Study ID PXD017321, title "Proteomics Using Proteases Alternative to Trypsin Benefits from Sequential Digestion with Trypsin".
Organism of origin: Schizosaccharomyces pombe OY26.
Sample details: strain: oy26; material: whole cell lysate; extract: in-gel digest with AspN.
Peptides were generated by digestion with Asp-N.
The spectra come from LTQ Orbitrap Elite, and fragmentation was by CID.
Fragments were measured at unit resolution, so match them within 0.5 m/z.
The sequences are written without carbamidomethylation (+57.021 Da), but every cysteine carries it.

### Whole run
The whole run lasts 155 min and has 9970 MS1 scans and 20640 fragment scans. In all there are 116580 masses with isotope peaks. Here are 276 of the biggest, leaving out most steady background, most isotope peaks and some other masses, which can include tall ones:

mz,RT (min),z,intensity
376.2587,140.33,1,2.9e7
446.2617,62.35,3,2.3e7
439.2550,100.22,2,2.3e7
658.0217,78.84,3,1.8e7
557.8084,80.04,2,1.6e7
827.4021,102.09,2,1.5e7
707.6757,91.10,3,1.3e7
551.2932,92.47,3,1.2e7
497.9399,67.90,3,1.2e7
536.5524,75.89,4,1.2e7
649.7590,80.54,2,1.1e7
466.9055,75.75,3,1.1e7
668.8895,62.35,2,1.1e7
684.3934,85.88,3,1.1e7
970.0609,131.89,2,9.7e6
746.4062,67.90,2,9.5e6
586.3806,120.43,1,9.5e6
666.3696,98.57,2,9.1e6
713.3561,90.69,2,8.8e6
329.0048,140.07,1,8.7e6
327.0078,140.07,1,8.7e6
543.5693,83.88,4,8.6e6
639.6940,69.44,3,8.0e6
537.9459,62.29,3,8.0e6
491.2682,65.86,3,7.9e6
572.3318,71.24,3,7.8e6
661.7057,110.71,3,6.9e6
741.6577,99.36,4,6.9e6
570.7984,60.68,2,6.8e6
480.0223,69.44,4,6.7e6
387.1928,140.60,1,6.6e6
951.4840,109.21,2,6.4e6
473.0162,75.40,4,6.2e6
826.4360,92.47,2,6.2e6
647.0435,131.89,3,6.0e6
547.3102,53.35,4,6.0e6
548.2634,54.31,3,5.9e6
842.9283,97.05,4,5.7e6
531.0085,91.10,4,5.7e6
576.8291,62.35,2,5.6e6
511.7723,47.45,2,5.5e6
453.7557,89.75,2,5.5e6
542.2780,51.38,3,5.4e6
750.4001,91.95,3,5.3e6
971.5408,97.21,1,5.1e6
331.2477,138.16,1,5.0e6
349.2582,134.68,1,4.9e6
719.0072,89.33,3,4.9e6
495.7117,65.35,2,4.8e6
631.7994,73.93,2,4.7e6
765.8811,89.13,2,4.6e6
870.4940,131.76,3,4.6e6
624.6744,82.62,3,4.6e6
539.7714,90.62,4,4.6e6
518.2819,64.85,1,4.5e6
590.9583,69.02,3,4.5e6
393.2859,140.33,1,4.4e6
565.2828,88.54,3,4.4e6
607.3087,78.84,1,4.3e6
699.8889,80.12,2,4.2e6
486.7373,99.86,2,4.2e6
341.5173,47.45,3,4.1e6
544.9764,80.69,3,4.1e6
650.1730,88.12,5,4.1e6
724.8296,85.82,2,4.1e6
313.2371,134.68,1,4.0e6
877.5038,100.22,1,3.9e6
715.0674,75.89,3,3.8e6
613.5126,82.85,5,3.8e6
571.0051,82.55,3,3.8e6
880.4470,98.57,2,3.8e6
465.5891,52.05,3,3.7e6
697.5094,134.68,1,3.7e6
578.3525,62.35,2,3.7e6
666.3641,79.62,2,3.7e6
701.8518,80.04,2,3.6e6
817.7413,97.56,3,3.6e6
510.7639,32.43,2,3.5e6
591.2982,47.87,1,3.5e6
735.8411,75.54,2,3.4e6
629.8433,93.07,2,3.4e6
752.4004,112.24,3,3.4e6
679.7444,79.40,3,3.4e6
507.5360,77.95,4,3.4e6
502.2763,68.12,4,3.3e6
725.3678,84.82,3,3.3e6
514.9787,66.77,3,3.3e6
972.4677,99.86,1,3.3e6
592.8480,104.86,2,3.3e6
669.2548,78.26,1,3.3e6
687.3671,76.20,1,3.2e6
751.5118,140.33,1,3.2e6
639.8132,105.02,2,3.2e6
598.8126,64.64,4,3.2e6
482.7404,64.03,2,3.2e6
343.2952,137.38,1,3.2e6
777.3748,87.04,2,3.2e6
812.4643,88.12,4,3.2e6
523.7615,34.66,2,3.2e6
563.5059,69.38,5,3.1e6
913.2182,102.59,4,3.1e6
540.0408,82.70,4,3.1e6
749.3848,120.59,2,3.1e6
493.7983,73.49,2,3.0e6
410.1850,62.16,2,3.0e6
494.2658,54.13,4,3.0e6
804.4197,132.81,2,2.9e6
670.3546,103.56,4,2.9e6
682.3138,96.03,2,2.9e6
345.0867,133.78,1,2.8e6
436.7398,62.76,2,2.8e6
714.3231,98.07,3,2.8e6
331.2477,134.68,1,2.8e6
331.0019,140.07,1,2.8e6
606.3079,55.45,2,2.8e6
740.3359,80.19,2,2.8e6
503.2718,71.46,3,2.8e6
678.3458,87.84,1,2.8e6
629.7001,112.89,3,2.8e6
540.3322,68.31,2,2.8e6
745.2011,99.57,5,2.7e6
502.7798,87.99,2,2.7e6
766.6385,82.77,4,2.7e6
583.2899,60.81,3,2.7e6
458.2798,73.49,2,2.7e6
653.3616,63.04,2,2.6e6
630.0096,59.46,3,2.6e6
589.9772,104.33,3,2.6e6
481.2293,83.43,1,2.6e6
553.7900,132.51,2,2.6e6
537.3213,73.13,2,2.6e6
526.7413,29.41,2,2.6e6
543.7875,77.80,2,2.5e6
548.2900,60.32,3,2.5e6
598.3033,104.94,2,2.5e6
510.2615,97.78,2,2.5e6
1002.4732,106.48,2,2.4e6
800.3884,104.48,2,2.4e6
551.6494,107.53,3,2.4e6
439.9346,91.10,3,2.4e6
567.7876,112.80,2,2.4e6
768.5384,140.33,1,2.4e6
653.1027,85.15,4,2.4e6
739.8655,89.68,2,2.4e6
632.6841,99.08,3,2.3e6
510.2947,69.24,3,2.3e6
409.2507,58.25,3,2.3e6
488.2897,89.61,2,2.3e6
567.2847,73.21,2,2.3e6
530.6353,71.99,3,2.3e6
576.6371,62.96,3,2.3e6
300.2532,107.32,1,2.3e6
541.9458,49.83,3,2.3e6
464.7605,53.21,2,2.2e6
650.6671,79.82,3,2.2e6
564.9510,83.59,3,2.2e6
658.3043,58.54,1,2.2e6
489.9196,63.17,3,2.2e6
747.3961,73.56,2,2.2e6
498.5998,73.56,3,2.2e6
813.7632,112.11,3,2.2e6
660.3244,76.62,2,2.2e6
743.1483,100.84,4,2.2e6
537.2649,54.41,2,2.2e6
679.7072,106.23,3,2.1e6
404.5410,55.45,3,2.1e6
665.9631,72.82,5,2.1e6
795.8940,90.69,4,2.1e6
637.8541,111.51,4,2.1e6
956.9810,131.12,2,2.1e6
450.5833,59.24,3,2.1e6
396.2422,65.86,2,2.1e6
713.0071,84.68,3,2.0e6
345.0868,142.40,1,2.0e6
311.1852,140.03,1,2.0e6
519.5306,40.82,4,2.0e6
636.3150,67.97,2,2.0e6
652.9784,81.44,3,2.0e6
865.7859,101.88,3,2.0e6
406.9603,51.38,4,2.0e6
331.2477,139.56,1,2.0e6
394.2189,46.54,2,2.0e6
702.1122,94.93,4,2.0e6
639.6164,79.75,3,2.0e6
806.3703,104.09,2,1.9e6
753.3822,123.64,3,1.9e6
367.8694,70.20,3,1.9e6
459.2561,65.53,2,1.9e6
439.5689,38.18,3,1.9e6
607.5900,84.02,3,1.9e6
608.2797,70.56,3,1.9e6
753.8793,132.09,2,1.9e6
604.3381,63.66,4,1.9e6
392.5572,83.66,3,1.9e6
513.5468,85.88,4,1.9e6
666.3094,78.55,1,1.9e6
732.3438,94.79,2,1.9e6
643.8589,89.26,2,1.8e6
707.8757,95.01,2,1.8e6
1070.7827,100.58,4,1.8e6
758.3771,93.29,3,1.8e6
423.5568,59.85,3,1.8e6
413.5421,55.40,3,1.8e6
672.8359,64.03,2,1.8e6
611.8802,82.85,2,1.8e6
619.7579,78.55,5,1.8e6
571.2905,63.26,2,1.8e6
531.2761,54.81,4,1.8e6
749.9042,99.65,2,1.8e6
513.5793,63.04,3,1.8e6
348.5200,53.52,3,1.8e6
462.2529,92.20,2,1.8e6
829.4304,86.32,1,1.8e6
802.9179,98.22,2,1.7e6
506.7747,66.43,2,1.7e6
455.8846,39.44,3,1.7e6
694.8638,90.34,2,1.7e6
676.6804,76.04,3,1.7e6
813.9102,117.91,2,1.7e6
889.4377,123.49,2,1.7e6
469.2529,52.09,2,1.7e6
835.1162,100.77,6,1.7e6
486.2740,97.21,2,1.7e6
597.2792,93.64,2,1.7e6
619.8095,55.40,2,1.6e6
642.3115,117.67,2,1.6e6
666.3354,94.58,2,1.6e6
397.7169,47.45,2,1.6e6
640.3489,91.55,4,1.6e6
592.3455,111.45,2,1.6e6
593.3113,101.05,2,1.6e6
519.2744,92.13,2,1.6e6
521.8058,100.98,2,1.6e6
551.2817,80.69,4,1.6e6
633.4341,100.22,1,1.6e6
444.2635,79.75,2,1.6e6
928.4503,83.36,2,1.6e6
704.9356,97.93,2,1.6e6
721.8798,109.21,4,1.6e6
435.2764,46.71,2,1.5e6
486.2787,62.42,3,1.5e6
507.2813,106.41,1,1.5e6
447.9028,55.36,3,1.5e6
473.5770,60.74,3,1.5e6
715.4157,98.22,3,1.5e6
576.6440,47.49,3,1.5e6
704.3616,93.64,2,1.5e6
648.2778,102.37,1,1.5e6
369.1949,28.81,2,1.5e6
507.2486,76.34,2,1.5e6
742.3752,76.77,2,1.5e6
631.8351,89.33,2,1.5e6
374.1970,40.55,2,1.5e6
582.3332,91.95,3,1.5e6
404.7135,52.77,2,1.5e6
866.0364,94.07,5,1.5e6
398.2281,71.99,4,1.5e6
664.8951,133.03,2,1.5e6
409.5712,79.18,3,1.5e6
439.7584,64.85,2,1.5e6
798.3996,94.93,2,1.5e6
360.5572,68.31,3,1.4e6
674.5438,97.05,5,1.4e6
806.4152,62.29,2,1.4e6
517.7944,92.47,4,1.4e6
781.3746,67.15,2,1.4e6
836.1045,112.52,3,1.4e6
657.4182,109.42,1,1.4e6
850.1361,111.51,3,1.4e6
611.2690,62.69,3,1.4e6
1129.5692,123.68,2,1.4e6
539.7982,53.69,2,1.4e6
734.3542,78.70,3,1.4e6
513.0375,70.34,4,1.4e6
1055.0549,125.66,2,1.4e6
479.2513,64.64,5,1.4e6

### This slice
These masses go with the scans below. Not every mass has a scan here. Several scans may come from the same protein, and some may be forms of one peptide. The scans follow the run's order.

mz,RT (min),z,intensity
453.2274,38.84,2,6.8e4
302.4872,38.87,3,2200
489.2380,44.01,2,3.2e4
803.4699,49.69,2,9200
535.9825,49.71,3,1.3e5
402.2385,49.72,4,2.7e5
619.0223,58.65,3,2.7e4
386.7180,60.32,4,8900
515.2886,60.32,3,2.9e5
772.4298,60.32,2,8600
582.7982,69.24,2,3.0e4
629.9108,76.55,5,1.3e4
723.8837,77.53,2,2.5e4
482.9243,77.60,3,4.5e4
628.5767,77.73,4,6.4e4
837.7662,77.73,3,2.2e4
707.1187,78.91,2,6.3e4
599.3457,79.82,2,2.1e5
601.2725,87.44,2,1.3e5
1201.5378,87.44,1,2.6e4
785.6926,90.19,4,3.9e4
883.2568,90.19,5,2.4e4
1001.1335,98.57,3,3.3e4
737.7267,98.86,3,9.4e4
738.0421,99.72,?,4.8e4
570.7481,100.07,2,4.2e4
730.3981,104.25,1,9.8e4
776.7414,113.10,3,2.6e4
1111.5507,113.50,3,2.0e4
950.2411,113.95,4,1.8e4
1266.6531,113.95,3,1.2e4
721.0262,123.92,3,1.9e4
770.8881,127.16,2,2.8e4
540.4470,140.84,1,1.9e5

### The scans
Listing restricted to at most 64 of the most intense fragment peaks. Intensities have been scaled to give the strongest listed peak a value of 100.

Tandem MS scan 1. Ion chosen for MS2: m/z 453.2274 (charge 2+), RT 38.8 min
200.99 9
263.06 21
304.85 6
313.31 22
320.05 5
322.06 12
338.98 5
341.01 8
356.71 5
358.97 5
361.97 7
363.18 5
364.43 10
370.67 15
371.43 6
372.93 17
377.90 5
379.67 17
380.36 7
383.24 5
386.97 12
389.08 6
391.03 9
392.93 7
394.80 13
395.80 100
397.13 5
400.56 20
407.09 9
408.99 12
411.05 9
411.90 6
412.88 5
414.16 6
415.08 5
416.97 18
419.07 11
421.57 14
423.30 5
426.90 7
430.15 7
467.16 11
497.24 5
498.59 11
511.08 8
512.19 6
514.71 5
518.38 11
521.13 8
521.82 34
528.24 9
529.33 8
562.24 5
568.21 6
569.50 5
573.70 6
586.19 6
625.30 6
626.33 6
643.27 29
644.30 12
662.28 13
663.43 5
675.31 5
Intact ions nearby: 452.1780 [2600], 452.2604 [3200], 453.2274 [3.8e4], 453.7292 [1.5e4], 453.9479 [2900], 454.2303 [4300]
What each peak is: 263.06 is y2 | 320.05 is y3 | 662.28 is y6 | 395.80 is y7²⁺ | 586.19 is b5 | 643.27 is b6 | 383.24 is b3-NH3 | 568.21 is b5-H2O | 625.30 is b6-H2O | 626.33 is b6-NH3 | 644.30 is b6 13C | 663.43 is y6 13C
Putative peptide: DKREGGPF (high)
Protein: Eukaryotic translation initiation factor 3 subunit D (moe1, O94236)

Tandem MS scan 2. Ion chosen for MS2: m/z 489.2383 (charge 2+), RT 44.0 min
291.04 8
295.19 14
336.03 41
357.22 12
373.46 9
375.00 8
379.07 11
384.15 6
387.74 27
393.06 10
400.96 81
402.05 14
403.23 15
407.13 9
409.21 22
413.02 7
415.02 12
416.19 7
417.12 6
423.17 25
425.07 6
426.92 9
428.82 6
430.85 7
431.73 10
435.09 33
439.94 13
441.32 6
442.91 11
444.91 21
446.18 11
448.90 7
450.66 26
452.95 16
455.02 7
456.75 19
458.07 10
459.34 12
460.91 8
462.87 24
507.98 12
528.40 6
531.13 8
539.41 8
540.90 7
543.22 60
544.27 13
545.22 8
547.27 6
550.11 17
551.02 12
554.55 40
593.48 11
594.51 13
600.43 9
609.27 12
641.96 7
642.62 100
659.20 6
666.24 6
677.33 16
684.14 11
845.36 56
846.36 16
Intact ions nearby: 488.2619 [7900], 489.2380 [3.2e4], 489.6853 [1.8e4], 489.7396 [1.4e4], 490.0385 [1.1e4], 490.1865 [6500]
What each peak is: 415.02 is y4 | 543.22 is y5 | 403.23 is y7²⁺ | 431.73 is y8²⁺ | 336.03 is b3 | 435.09 is b4 | 677.33 is b6 | 845.36 is b8 | 659.20 is b6-H2O | 544.27 is y5 13C | 846.36 is b8 13C
Putative peptide: DGYVKNPAN (very high)
Protein: Eukaryotic translation initiation factor 3 subunit D (moe1, O94236)

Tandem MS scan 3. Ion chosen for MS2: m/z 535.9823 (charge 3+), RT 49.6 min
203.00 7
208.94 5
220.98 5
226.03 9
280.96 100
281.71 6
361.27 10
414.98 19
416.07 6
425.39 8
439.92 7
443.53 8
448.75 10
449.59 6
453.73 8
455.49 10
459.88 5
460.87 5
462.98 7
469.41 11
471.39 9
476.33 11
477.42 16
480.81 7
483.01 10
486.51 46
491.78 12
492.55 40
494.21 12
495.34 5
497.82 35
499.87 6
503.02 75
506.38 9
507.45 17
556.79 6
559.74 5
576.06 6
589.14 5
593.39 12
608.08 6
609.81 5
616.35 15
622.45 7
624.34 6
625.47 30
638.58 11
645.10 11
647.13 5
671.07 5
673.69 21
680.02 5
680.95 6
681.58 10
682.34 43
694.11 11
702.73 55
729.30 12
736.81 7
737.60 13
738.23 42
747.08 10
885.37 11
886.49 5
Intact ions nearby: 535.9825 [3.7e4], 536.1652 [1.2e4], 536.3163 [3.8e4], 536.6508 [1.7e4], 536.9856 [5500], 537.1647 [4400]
What each peak is: 203.00 is y2 | 885.37 is y8 | 443.53 is y8²⁺ | 507.45 is y9²⁺ | 556.79 is y10²⁺ | 625.47 is y11²⁺ | 682.34 is y12²⁺ | 497.82 is y13³⁺ | 494.21 is b4 | 593.39 is b5 | 361.27 is b6²⁺ | 469.41 is b8²⁺ | 638.58 is b11²⁺ | 702.73 is b12²⁺ | 738.23 is b13²⁺ | 492.55 is b13³⁺ | 226.03 is b2-H2O | 495.34 is b4 13C | 886.49 is y8 13C
Putative peptide: DKIHVKSEKPLQAL (very high)
Protein: Eukaryotic translation initiation factor 3 subunit D (moe1, O94236)

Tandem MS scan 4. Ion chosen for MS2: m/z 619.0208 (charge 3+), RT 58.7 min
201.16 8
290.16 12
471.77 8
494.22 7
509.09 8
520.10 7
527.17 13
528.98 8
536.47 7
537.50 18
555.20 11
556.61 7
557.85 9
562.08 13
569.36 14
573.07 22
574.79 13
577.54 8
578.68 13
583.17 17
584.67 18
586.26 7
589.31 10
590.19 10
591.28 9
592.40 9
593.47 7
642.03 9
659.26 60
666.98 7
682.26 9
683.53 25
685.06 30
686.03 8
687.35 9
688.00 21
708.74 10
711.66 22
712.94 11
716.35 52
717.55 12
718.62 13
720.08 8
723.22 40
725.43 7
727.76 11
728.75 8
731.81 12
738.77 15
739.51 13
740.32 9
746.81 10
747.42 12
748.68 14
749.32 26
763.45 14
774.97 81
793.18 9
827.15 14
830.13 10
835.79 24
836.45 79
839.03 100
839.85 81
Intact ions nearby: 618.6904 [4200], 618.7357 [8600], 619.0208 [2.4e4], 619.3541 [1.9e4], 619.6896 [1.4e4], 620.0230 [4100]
What each peak is: 589.31 is y5 | 836.45 is y15²⁺ | 774.97 is b15²⁺ | 839.03 is b16²⁺
Putative peptide: ALSANQKKLLKAPLAEC (moderate)
Protein: Serine hydroxymethyltransferase, mitochondrial (shm2, Q10104), if the peptide is right

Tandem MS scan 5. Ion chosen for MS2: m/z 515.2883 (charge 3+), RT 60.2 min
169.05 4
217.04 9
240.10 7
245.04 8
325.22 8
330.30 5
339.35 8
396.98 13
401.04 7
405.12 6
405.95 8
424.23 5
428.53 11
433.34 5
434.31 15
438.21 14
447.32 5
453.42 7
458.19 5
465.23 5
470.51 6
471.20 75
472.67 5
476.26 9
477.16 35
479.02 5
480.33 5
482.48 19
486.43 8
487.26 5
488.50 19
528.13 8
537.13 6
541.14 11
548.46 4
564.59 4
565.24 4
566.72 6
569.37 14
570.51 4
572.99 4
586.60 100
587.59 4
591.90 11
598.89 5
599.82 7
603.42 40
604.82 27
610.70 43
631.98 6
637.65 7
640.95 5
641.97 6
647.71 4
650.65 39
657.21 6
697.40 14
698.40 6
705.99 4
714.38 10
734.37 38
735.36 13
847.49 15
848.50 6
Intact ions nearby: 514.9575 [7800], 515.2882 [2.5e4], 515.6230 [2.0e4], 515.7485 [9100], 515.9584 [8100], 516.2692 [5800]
What each peak is: 603.42 is y5 | 734.37 is y6 | 847.49 is y7 | 424.23 is y7²⁺ | 488.50 is y8²⁺ | 586.60 is y10²⁺ | 650.65 is y11²⁺ | 434.31 is y11³⁺ | 477.16 is y12³⁺ | 245.04 is b2 | 569.37 is b5 | 697.40 is b6 | 405.95 is b7²⁺ | 471.20 is b8²⁺ | 598.89 is b10²⁺ | 714.38 is b12²⁺ | 396.98 is b7-H2O²⁺ | 217.04 is a2 | 570.51 is b5 13C | 698.40 is b6 13C | 735.36 is y6 13C | 848.50 is y7 13C
Putative peptide: DEKPVKLMVRTEV (very high)
Protein: Eukaryotic translation initiation factor 3 subunit D (moe1, O94236)

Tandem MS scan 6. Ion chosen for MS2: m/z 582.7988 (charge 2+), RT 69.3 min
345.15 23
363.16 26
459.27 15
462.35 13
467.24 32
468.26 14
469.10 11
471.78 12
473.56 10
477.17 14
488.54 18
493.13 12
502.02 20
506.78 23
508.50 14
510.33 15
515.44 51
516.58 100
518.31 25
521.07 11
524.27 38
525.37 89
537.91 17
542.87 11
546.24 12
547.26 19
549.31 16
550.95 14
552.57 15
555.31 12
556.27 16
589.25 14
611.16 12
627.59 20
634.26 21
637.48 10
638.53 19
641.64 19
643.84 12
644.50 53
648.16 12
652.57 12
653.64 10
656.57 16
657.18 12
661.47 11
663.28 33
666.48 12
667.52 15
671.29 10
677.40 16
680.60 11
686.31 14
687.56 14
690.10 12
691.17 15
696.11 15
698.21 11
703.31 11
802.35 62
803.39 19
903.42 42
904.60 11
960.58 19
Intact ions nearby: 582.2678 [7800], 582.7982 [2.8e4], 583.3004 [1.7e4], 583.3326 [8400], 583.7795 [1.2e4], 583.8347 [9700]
What each peak is: 363.16 is y4 | 462.35 is y5 | 677.40 is y7 | 525.37 is y10²⁺ | 589.25 is b5 | 703.31 is b6 | 802.35 is b7 | 903.42 is b8 | 524.27 is b10²⁺ | 345.15 is y4-H2O | 686.31 is b6-NH3 | 803.39 is b7 13C | 904.60 is b8 13C
Putative peptide: DPKFTNVTGSV (very high)
Protein: Eukaryotic translation initiation factor 3 subunit D (moe1, O94236)

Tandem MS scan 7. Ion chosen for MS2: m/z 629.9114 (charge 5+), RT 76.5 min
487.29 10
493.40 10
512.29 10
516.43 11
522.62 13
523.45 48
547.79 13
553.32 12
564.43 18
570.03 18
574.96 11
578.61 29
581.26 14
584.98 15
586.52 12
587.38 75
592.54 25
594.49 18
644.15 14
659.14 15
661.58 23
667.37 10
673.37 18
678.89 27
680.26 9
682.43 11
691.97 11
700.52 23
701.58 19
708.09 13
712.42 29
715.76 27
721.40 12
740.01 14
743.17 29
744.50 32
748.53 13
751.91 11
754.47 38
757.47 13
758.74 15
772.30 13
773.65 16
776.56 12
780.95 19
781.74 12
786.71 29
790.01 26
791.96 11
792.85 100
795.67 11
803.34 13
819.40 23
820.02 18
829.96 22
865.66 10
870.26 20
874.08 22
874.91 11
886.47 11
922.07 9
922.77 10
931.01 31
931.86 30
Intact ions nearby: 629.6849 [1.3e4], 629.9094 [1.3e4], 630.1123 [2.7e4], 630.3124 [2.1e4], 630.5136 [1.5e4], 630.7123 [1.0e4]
What each peak is: 512.29 is y4 | 682.43 is y6 | 523.45 is y14³⁺ | 673.37 is b6 | 772.30 is b7 | 886.47 is b8 | 790.01 is b15²⁺ | 874.08 is b17²⁺ | 931.01 is b18²⁺ | 754.47 is y21³⁺ or b7-H2O
Putative peptide: DGEKWGVNVQPHSGSPANLQAYQAVMKPH (high)
Protein: Serine hydroxymethyltransferase, mitochondrial (shm2, Q10104)

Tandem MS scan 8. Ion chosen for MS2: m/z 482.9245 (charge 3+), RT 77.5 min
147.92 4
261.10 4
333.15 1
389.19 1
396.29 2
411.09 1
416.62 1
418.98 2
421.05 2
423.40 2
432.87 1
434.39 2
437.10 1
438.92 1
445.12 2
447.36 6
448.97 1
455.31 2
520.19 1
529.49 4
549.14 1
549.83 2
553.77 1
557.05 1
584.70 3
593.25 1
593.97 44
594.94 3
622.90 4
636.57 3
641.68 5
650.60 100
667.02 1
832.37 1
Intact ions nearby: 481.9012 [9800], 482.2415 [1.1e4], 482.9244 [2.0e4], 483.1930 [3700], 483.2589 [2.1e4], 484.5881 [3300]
What each peak is: 147.92 is y1 | 261.10 is y2 | 529.49 is b9²⁺ | 593.97 is b10²⁺ | 650.60 is b11²⁺
Putative peptide: DKRGNPILYELE (high)
Protein: Serine hydroxymethyltransferase, mitochondrial (shm2, Q10104)

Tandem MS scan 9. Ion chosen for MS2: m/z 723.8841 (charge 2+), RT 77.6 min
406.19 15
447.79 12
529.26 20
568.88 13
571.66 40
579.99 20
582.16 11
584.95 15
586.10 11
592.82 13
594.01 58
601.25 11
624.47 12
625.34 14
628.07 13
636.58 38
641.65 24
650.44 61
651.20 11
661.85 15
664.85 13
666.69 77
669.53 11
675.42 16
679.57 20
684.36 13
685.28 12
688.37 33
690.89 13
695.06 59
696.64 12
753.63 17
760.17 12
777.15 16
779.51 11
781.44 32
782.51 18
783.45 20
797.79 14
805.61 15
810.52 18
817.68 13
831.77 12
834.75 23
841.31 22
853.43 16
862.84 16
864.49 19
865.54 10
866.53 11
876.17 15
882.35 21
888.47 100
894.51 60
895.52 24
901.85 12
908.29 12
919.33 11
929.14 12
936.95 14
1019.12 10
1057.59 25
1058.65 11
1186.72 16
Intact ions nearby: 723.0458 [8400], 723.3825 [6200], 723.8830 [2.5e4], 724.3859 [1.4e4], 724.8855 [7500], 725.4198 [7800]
What each peak is: 779.51 is y6 | 666.69 is y11²⁺ | 781.44 is b7 | 894.51 is b8 | 1057.59 is b9 | 1186.72 is b10 | 594.01 is b10²⁺ | 650.44 is b11²⁺ or b6-H2O | 782.51 is b7 13C | 895.52 is b8 13C | 1058.65 is b9 13C
Putative peptide: DKRGNPILYELE (very high)
Protein: Serine hydroxymethyltransferase, mitochondrial (shm2, Q10104)

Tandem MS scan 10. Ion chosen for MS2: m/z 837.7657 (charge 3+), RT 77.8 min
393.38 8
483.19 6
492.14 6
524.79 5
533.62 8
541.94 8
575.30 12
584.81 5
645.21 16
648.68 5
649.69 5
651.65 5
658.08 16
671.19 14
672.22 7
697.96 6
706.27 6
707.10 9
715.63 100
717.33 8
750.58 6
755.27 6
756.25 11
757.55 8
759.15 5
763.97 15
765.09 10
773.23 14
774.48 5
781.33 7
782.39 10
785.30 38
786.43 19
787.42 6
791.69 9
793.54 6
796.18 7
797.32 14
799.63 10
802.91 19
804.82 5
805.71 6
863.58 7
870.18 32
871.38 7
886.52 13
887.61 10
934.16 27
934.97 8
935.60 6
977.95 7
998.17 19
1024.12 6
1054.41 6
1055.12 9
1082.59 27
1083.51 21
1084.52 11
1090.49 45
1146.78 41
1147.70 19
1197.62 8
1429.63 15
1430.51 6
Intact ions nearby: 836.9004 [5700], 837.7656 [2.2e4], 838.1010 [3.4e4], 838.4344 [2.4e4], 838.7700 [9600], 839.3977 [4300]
What each peak is: 645.21 is y6 | 773.23 is y7 | 886.52 is y8 | 1082.59 is y10 | 541.94 is y10²⁺ | 1197.62 is y11 | 799.63 is y21³⁺ | 671.19 is b5 | 785.30 is b6 | 393.38 is b6²⁺ | 492.14 is b8²⁺ | 658.08 is b11²⁺ | 1429.63 is b12 | 715.63 is b12²⁺ | 763.97 is b13²⁺ | 870.18 is b15²⁺ | 934.16 is b16²⁺ | 998.17 is b17²⁺ | 1054.41 is b18²⁺ | 1090.49 is b19²⁺ | 1146.78 is b20²⁺ | 802.91 is b21³⁺ | 672.22 is b5 13C | 786.43 is b6 13C | 1083.51 is y10 13C | 1430.51 is b12 13C
Putative peptide: DRVHYNPTTTEDPVIQKLALNS (very high)
Protein: Eukaryotic translation initiation factor 3 subunit D (moe1, O94236)

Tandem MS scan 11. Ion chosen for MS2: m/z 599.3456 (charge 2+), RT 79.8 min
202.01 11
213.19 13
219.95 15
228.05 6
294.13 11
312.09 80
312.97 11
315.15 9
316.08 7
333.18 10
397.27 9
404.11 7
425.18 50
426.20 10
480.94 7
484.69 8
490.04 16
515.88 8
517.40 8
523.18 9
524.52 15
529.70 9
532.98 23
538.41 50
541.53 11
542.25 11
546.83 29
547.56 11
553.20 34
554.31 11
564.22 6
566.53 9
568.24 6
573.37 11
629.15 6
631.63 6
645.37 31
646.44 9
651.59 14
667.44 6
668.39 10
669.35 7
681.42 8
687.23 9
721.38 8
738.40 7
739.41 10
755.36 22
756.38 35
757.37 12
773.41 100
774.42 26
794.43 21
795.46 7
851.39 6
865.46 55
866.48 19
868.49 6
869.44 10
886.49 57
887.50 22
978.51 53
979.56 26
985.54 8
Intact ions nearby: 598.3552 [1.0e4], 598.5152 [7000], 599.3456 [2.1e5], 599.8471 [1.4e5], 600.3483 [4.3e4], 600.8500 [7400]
Against scan 10, this peptide measures about 1313.60 Da lighter. Shared peaks include that scan's y6, y7 and y8.
What each peak is: 219.95 is y2 | 333.18 is y3 | 404.11 is y4 | 645.37 is y6 | 773.41 is y7 | 886.49 is y8 | 985.54 is y9 | 312.09 is b3 | 425.18 is b4 | 553.20 is b5 | 681.42 is b6 | 794.43 is b7 | 865.46 is b8 | 978.51 is b9 | 202.01 is y2-H2O | 315.15 is y3-H2O | 755.36 is y7-H2O | 756.38 is y7-NH3 | 868.49 is y8-H2O | 869.44 is y8-NH3 | 294.13 is b3-H2O | 397.27 is a4 | 426.20 is b4 13C | 554.31 is b5 13C | 646.44 is y6 13C | 757.37 is y7-NH3 13C | 774.42 is y7 13C | 795.46 is b7 13C | 866.48 is b8 13C | 887.50 is y8 13C | 979.56 is b9 13C
Putative peptide: DPVIQKLALNS (very high)
Protein: Eukaryotic translation initiation factor 3 subunit D (moe1, O94236)

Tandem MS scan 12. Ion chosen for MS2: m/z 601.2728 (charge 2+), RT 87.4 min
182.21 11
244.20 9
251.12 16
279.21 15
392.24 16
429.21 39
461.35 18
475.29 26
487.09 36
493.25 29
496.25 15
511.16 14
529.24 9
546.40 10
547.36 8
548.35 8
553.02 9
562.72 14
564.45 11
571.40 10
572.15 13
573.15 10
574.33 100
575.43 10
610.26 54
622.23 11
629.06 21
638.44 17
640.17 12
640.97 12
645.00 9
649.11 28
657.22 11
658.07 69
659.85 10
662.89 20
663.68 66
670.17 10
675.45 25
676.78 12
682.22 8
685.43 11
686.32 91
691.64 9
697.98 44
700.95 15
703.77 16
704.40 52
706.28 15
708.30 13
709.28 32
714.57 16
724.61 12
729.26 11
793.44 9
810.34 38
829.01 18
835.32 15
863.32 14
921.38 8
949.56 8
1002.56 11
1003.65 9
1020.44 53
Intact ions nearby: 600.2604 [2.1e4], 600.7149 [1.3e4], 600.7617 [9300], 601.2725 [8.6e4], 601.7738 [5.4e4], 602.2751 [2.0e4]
What each peak is: 182.21 is y1 | 496.25 is y4 | 610.26 is y5 | 709.28 is y6 | 810.34 is y7 | 279.21 is b2 | 392.24 is b3 | 493.25 is b4 | 706.28 is b6 | 835.32 is b7 | 949.56 is b8 | 1020.44 is b9 | 475.29 is b4-H2O | 574.33 is b5-H2O | 251.12 is a2 | 575.43 is b5-H2O 13C
Putative peptide: DYLTVNENAY (very high)
Protein: Eukaryotic translation initiation factor 3 subunit D (moe1, O94236)

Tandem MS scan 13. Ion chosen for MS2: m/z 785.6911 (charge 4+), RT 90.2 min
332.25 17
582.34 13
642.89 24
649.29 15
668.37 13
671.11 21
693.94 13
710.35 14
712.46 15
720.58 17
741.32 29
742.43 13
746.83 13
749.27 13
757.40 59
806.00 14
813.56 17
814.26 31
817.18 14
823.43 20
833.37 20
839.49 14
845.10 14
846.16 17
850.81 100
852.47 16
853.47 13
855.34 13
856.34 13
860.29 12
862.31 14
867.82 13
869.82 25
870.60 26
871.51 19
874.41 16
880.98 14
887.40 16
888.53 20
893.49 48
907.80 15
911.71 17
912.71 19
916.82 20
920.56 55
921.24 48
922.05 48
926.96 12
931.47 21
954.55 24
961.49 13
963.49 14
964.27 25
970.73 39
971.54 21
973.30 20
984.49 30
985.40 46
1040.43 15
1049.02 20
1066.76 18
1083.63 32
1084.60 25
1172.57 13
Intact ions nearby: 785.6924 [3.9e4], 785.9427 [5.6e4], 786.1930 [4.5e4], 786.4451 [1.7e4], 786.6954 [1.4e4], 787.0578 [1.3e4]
What each peak is: 741.32 is y7 | 970.73 is y9 | 1083.63 is y10 | 757.40 is y14²⁺ | 813.56 is y15²⁺ | 920.56 is y17²⁺ | 1049.02 is y19²⁺ | 850.81 is y23³⁺ | 893.49 is y24³⁺ | 931.47 is b8 | 1172.57 is b10 | 852.47 is y8-NH3 or b22³⁺ | 984.49 is y18²⁺ or b26³⁺ | 742.43 is y7 13C | 971.54 is y9 13C | 1084.60 is y10 13C
Putative peptide: DSFLKPENLQKTLITNTILTKRPINANG (very high)
Protein: Probable alpha-1,2-galactosyltransferase gmh2 (gmh2, Q09681)

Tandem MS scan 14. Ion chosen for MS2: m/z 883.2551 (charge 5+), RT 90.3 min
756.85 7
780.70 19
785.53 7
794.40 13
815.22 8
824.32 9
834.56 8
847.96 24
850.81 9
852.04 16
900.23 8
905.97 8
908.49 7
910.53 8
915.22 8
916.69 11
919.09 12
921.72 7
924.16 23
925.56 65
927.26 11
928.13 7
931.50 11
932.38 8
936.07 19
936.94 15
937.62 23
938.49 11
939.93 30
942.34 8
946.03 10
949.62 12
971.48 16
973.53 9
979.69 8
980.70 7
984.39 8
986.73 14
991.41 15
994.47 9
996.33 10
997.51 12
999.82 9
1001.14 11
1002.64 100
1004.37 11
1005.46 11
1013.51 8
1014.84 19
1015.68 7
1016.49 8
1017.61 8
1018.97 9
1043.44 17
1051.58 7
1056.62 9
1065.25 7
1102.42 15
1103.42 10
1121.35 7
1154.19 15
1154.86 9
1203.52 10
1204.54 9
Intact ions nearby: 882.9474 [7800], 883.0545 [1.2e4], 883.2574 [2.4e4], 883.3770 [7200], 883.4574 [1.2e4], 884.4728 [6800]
What each peak is: 1102.42 is y8 | 1203.52 is y9 | 1103.42 is y8 13C | 1204.54 is y9 13C
Putative peptide: DKINFSVFPGHQGGPHNHTITALAVALGQAKTPEFYQYQK at M+2 (high)
Protein: Serine hydroxymethyltransferase, mitochondrial (shm2, Q10104)

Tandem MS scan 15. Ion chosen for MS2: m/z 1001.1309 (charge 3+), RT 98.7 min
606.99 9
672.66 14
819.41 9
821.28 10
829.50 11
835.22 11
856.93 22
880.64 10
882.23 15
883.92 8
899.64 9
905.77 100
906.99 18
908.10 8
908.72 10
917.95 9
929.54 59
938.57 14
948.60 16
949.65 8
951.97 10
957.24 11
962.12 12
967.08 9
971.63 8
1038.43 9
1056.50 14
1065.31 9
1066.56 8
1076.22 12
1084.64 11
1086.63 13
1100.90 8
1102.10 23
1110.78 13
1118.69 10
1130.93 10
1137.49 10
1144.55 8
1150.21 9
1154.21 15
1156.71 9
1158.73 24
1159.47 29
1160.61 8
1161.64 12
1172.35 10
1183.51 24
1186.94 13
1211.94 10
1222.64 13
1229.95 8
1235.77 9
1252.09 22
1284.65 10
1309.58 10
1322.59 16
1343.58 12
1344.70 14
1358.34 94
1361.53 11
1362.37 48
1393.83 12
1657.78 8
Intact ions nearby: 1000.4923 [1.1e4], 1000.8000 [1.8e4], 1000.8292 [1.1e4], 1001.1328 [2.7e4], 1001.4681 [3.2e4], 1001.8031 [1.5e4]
What each peak is: 1118.69 is y9 | 1343.58 is y12 | 1222.64 is y21²⁺ | 1322.59 is y23²⁺ | 1657.78 is b15 | 829.50 is b15²⁺ | 1183.51 is b21²⁺ | 1211.94 is b22²⁺ | 1361.53 is b25²⁺
Putative peptide: DALGSIMQNKYSEGYPGARYYGGNEFI at M+1 (moderate); alternatively DALGSIMQNKYSEGYPGAR(cit)YYGGNEFI (very low)
Protein: Serine hydroxymethyltransferase, mitochondrial (shm2, Q10104), if the peptide is right

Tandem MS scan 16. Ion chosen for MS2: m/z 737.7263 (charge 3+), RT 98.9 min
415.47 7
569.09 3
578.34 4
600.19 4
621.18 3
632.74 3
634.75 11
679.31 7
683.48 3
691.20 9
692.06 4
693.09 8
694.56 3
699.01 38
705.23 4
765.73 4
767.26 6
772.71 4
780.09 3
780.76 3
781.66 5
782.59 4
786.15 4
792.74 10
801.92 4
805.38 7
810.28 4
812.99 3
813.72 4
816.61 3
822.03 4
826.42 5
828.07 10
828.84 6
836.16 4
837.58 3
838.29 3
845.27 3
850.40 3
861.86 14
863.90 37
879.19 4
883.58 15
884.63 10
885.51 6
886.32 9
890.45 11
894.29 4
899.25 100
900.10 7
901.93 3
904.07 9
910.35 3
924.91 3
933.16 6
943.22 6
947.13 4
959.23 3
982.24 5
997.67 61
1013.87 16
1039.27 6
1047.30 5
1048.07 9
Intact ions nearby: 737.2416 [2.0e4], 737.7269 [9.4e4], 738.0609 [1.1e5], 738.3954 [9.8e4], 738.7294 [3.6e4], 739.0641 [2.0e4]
What each peak is: 699.01 is y8 | 792.74 is b14²⁺ | 828.07 is b15²⁺ | 863.90 is b16²⁺ | 899.25 is b17²⁺ | 691.20 is b12-H2O²⁺ | 634.75 is b11-NH3²⁺ or b11-H2O²⁺ | 890.45 is b17-NH3²⁺ or b17-H2O²⁺
Putative peptide: DEVEFSHLSKLNLAAAAPVTV (high)
Protein: Eukaryotic translation initiation factor 3 subunit D (moe1, O94236)

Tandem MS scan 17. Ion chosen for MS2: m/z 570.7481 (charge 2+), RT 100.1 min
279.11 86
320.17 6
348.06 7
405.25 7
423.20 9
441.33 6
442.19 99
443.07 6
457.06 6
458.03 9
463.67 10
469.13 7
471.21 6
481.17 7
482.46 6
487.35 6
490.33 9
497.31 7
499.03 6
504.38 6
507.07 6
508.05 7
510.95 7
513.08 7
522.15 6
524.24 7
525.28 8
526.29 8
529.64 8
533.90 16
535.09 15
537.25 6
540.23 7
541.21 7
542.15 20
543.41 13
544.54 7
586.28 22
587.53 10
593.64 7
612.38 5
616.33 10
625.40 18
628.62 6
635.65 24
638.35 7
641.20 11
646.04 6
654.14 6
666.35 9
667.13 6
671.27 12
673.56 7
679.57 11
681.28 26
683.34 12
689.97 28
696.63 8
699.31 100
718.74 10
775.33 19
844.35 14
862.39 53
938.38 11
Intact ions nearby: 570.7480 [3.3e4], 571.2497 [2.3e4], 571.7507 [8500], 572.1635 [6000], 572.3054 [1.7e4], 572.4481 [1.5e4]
What each peak is: 279.11 is y2 | 442.19 is y3 | 775.33 is y6 | 938.38 is y7 | 423.20 is b4 | 586.28 is b5 | 699.31 is b6 | 862.39 is b7 | 537.25 is y4-H2O | 348.06 is b3-H2O | 681.28 is b6-H2O | 844.35 is b7-H2O | 671.27 is a6 | 443.07 is y3 13C
Putative peptide: DSYGYIYPY (very high)
Protein: Eukaryotic translation initiation factor 3 subunit D (moe1, O94236)

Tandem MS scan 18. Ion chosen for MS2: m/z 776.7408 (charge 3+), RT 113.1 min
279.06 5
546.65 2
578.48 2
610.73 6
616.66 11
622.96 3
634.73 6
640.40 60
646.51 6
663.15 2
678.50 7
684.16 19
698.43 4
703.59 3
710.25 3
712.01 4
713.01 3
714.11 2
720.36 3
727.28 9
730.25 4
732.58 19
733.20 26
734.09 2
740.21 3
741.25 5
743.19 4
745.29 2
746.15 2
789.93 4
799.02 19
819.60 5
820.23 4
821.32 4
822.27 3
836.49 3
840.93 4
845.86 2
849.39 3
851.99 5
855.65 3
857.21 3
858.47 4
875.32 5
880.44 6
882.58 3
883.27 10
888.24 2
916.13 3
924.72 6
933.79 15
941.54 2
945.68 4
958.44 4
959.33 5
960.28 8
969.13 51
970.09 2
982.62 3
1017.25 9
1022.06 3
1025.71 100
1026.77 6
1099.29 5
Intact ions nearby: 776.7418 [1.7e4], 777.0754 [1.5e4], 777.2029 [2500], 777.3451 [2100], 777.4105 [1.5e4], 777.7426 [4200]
What each peak is: 732.58 is y7 | 819.60 is y8 | 799.02 is b15²⁺ | 883.27 is b17²⁺ | 969.13 is b19²⁺ | 1025.71 is b20²⁺ | 684.16 is b20³⁺ | 960.28 is b19-H2O²⁺ | 727.28 is b21-H2O³⁺ | 733.20 is b21³⁺ or y21-NH3³⁺ | 933.79 is b18²⁺ or y9
Putative peptide: DHNGLNAGSILFRNSPATALFL (high)
Protein: Probable alpha-1,2-galactosyltransferase gmh2 (gmh2, Q09681)

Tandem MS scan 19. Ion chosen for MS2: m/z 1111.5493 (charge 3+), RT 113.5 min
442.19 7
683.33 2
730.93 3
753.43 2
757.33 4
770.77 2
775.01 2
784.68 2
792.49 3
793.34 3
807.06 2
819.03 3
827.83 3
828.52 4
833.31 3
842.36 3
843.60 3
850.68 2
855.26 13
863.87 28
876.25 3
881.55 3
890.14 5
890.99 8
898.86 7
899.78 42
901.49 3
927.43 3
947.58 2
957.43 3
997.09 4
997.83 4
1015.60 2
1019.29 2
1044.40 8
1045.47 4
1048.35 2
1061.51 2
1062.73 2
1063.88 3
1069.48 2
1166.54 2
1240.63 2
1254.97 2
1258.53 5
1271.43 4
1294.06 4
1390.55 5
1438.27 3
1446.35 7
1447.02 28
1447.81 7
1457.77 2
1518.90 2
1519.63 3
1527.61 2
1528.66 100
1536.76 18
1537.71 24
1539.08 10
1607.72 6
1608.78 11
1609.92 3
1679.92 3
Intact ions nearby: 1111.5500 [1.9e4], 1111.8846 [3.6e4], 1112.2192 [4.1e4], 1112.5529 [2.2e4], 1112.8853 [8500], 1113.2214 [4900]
Relative to scan 16, the neutral mass is about 1121.47 Da heavier. Shared peaks include that scan's b14²⁺, b15²⁺, b16²⁺ and b17²⁺.
What each peak is: 442.19 is y3 | 1536.76 is y13 | 1607.72 is y14 | 957.43 is b8 | 1044.40 is b9 | 792.49 is b14²⁺ | 827.83 is b15²⁺ | 863.87 is b16²⁺ | 898.86 is b17²⁺ | 947.58 is b18²⁺ | 1446.35 is b27²⁺ | 855.26 is b16-NH3²⁺ | 1045.47 is b9 13C
Putative peptide: DEVEFSHLSKLNLAAAAPVTVDSYGYIYPY (high)
Protein: Eukaryotic translation initiation factor 3 subunit D (moe1, O94236)

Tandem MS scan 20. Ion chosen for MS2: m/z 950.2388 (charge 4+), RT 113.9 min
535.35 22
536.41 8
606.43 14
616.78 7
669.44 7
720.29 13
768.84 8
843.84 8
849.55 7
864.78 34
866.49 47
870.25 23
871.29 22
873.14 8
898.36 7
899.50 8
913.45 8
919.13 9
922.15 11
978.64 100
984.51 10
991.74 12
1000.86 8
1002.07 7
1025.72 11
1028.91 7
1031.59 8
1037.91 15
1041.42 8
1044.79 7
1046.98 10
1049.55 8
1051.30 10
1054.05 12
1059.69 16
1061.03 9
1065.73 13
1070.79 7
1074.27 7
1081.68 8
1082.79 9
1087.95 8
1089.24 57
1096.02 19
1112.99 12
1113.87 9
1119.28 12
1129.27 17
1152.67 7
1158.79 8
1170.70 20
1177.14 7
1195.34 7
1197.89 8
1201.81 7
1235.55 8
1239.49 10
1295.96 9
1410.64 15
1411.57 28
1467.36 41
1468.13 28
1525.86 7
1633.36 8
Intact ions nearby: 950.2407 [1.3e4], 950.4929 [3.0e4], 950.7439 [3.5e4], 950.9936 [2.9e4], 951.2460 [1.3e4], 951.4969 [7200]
What each peak is: 535.35 is y5 | 606.43 is y6 | 866.49 is y8 | 1046.98 is y30³⁺ | 1195.34 is y34³⁺ | 1070.79 is b10 | 870.25 is b16²⁺ | 1239.49 is b23²⁺ | 1295.96 is b24²⁺ | 1410.64 is b27²⁺ | 978.64 is b28³⁺ | 849.55 is y8-NH3 | 1051.30 is b20-H2O²⁺ | 536.41 is y5 13C
Putative peptide: (ac)-ATGFKLPELAPVKSAWGPPETEQIGGDIPYAPFSKG (high)
Protein: Eukaryotic translation initiation factor 3 subunit D (moe1, O94236)

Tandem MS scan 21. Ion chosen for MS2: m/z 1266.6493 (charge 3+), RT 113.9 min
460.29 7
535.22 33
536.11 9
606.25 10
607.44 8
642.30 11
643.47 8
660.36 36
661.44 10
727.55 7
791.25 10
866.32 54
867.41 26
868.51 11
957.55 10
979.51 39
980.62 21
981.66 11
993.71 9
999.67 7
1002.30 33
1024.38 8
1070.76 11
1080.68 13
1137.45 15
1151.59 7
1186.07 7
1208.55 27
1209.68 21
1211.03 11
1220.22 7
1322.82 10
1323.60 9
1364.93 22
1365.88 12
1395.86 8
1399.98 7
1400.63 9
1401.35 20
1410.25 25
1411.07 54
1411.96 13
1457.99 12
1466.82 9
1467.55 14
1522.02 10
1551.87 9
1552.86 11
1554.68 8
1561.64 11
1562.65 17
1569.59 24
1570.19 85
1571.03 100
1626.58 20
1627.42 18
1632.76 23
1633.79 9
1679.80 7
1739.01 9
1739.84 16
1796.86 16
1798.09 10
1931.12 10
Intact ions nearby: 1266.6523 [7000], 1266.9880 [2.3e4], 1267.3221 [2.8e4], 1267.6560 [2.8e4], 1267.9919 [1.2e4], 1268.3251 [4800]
The same neutral mass as scan 20, in a different charge state and at about the same time. Shared peaks include scan 20's b27²⁺, y5, y6 and y8.
What each peak is: 535.22 is y5 | 606.25 is y6 | 866.32 is y8 | 979.51 is y9 | 1151.59 is y11 | 1208.55 is y12 | 1679.80 is y16 | 1002.30 is y19²⁺ | 1364.93 is y26²⁺ | 1400.63 is y27²⁺ | 1570.19 is y30²⁺ | 1626.58 is y31²⁺ | 660.36 is b6 | 999.67 is b9 | 1552.86 is b15 | 1739.01 is b16 | 1410.25 is b27²⁺ | 1466.82 is b28²⁺ | 1632.76 is b31²⁺ | 642.30 is b6-H2O | 1401.35 is b27-H2O²⁺ | 536.11 is y5 13C | 661.44 is b6 13C | 867.41 is y8 13C | 980.62 is y9 13C | 1209.68 is y12 13C
Putative peptide: (ac)-ATGFKLPELAPVKSAWGPPETEQIGGDIPYAPFSKG (high)
Protein: Eukaryotic translation initiation factor 3 subunit D (moe1, O94236)

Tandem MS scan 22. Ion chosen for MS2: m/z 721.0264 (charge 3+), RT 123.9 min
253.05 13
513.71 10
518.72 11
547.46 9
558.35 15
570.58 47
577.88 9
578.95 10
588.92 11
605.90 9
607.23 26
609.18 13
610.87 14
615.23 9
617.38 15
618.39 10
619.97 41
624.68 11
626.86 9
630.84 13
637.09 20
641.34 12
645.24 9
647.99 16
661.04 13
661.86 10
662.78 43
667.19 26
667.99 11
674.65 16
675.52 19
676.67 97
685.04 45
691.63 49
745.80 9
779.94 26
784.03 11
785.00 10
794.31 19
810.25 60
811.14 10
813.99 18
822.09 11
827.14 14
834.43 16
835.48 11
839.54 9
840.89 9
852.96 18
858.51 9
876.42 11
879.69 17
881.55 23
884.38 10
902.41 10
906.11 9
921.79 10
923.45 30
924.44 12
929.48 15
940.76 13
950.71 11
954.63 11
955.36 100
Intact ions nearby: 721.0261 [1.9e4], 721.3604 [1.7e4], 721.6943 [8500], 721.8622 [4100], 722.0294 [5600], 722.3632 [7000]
What each peak is: 253.05 is y2 | 810.25 is y7 | 923.45 is y8 | 570.58 is b12²⁺ | 619.97 is b13²⁺ | 676.67 is b14²⁺ | 955.36 is b19²⁺ | 811.14 is y7 13C | 924.44 is y8 13C
Putative peptide: DM(ox)AHISGLVAAGVIPSPFEYA (moderate)
Protein: Serine hydroxymethyltransferase, mitochondrial (shm2, Q10104), if the peptide is right

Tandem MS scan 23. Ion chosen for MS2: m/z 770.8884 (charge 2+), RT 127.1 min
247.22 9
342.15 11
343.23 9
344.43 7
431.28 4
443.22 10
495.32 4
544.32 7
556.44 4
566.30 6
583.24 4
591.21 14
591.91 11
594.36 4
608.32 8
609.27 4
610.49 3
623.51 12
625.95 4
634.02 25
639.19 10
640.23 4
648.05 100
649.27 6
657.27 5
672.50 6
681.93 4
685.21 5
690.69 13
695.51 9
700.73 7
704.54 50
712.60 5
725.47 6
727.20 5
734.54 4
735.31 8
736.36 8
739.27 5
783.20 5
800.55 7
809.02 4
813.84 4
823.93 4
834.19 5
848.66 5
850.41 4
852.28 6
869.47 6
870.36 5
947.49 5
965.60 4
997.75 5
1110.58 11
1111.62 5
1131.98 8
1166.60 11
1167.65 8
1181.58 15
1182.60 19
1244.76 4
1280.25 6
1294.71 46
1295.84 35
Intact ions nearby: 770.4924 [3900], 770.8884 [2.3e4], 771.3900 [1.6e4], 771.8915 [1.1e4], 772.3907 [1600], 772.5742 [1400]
What each peak is: 247.22 is y2 | 431.28 is y4 | 594.36 is y5 | 869.47 is y7 | 997.75 is y8 | 544.32 is b4 | 672.50 is b5 | 800.55 is b6 | 947.49 is b7 | 1110.58 is b8 | 1181.58 is b9 | 1294.71 is b10 | 648.05 is b10²⁺ | 342.15 is y3-H2O | 1166.60 is y9-NH3 | 704.54 is b11²⁺ or y11-H2O²⁺ | 1111.62 is b8 13C | 1167.65 is y9-NH3 13C | 1295.84 is b10 13C
Putative peptide: DELWQKFYALID (very high)
Protein: Probable alpha-1,2-galactosyltransferase gmh2 (gmh2, Q09681)

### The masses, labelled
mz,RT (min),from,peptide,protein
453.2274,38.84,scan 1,DKREGGPF,moe1
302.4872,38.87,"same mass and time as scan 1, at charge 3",DKREGGPF,moe1
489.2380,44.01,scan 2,DGYVKNPAN,moe1
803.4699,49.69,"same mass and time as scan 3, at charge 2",DKIHVKSEKPLQAL,moe1
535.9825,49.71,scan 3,DKIHVKSEKPLQAL,moe1
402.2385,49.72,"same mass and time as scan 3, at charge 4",DKIHVKSEKPLQAL,moe1
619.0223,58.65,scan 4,ALSANQKKLLKAPLAEC (uncertain),"shm2, if the peptide is right"
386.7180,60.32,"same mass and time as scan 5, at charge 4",DEKPVKLMVRTEV,moe1
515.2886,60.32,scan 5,DEKPVKLMVRTEV,moe1
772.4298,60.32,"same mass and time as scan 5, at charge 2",DEKPVKLMVRTEV,moe1
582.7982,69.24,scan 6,DPKFTNVTGSV,moe1
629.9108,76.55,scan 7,DGEKWGVNVQPHSGSPANLQAYQAVMKPH,shm2
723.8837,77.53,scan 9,DKRGNPILYELE,shm2
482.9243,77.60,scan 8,DKRGNPILYELE,shm2
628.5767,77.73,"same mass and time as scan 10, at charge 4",DRVHYNPTTTEDPVIQKLALNS,moe1
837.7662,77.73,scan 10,DRVHYNPTTTEDPVIQKLALNS,moe1
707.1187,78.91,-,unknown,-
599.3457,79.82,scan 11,DPVIQKLALNS,moe1
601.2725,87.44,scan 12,DYLTVNENAY,moe1
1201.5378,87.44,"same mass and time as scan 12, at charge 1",DYLTVNENAY,moe1
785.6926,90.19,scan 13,DSFLKPENLQKTLITNTILTKRPINANG,gmh2
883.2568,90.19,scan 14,DKINFSVFPGHQGGPHNHTITALAVALGQAKTPEFYQYQK at M+2,shm2
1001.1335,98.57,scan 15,DALGSIMQNKYSEGYPGARYYGGNEFI at M+1 (uncertain),"shm2, if the peptide is right"
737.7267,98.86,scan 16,DEVEFSHLSKLNLAAAAPVTV,moe1
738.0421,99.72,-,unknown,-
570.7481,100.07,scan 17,DSYGYIYPY,moe1
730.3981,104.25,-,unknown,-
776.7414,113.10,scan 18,DHNGLNAGSILFRNSPATALFL,gmh2
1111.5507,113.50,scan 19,DEVEFSHLSKLNLAAAAPVTVDSYGYIYPY,moe1
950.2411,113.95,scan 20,(ac)-ATGFKLPELAPVKSAWGPPETEQIGGDIPYAPFSKG,moe1
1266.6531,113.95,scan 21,(ac)-ATGFKLPELAPVKSAWGPPETEQIGGDIPYAPFSKG,moe1
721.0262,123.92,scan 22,DM(ox)AHISGLVAAGVIPSPFEYA (uncertain),"shm2, if the peptide is right"
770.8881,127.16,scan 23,DELWQKFYALID,gmh2
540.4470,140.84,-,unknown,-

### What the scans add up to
- Scans 1, 2, 3, 5, 6, 10, 11, 12, 16, 17, 19, 20 and 21: 12 peptides of Eukaryotic translation initiation factor 3 subunit D (moe1, O94236). These scans cover residues 2-37, 187-216, 221-256, 294-311, 388-409 and 423-433 of its 567 residues.
- Scans 7, 8, 9 and 14: 3 peptides of Serine hydroxymethyltransferase, mitochondrial (shm2, Q10104). These scans cover residues 115-143 and 285-336 of its 488 residues. Scans 4, 15 and 22 may belong here too.
- Scans 13, 18 and 23: 3 peptides of Probable alpha-1,2-galactosyltransferase gmh2 (gmh2, Q09681). These scans cover residues 189-216, 240-261 and 335-346 of its 346 residues.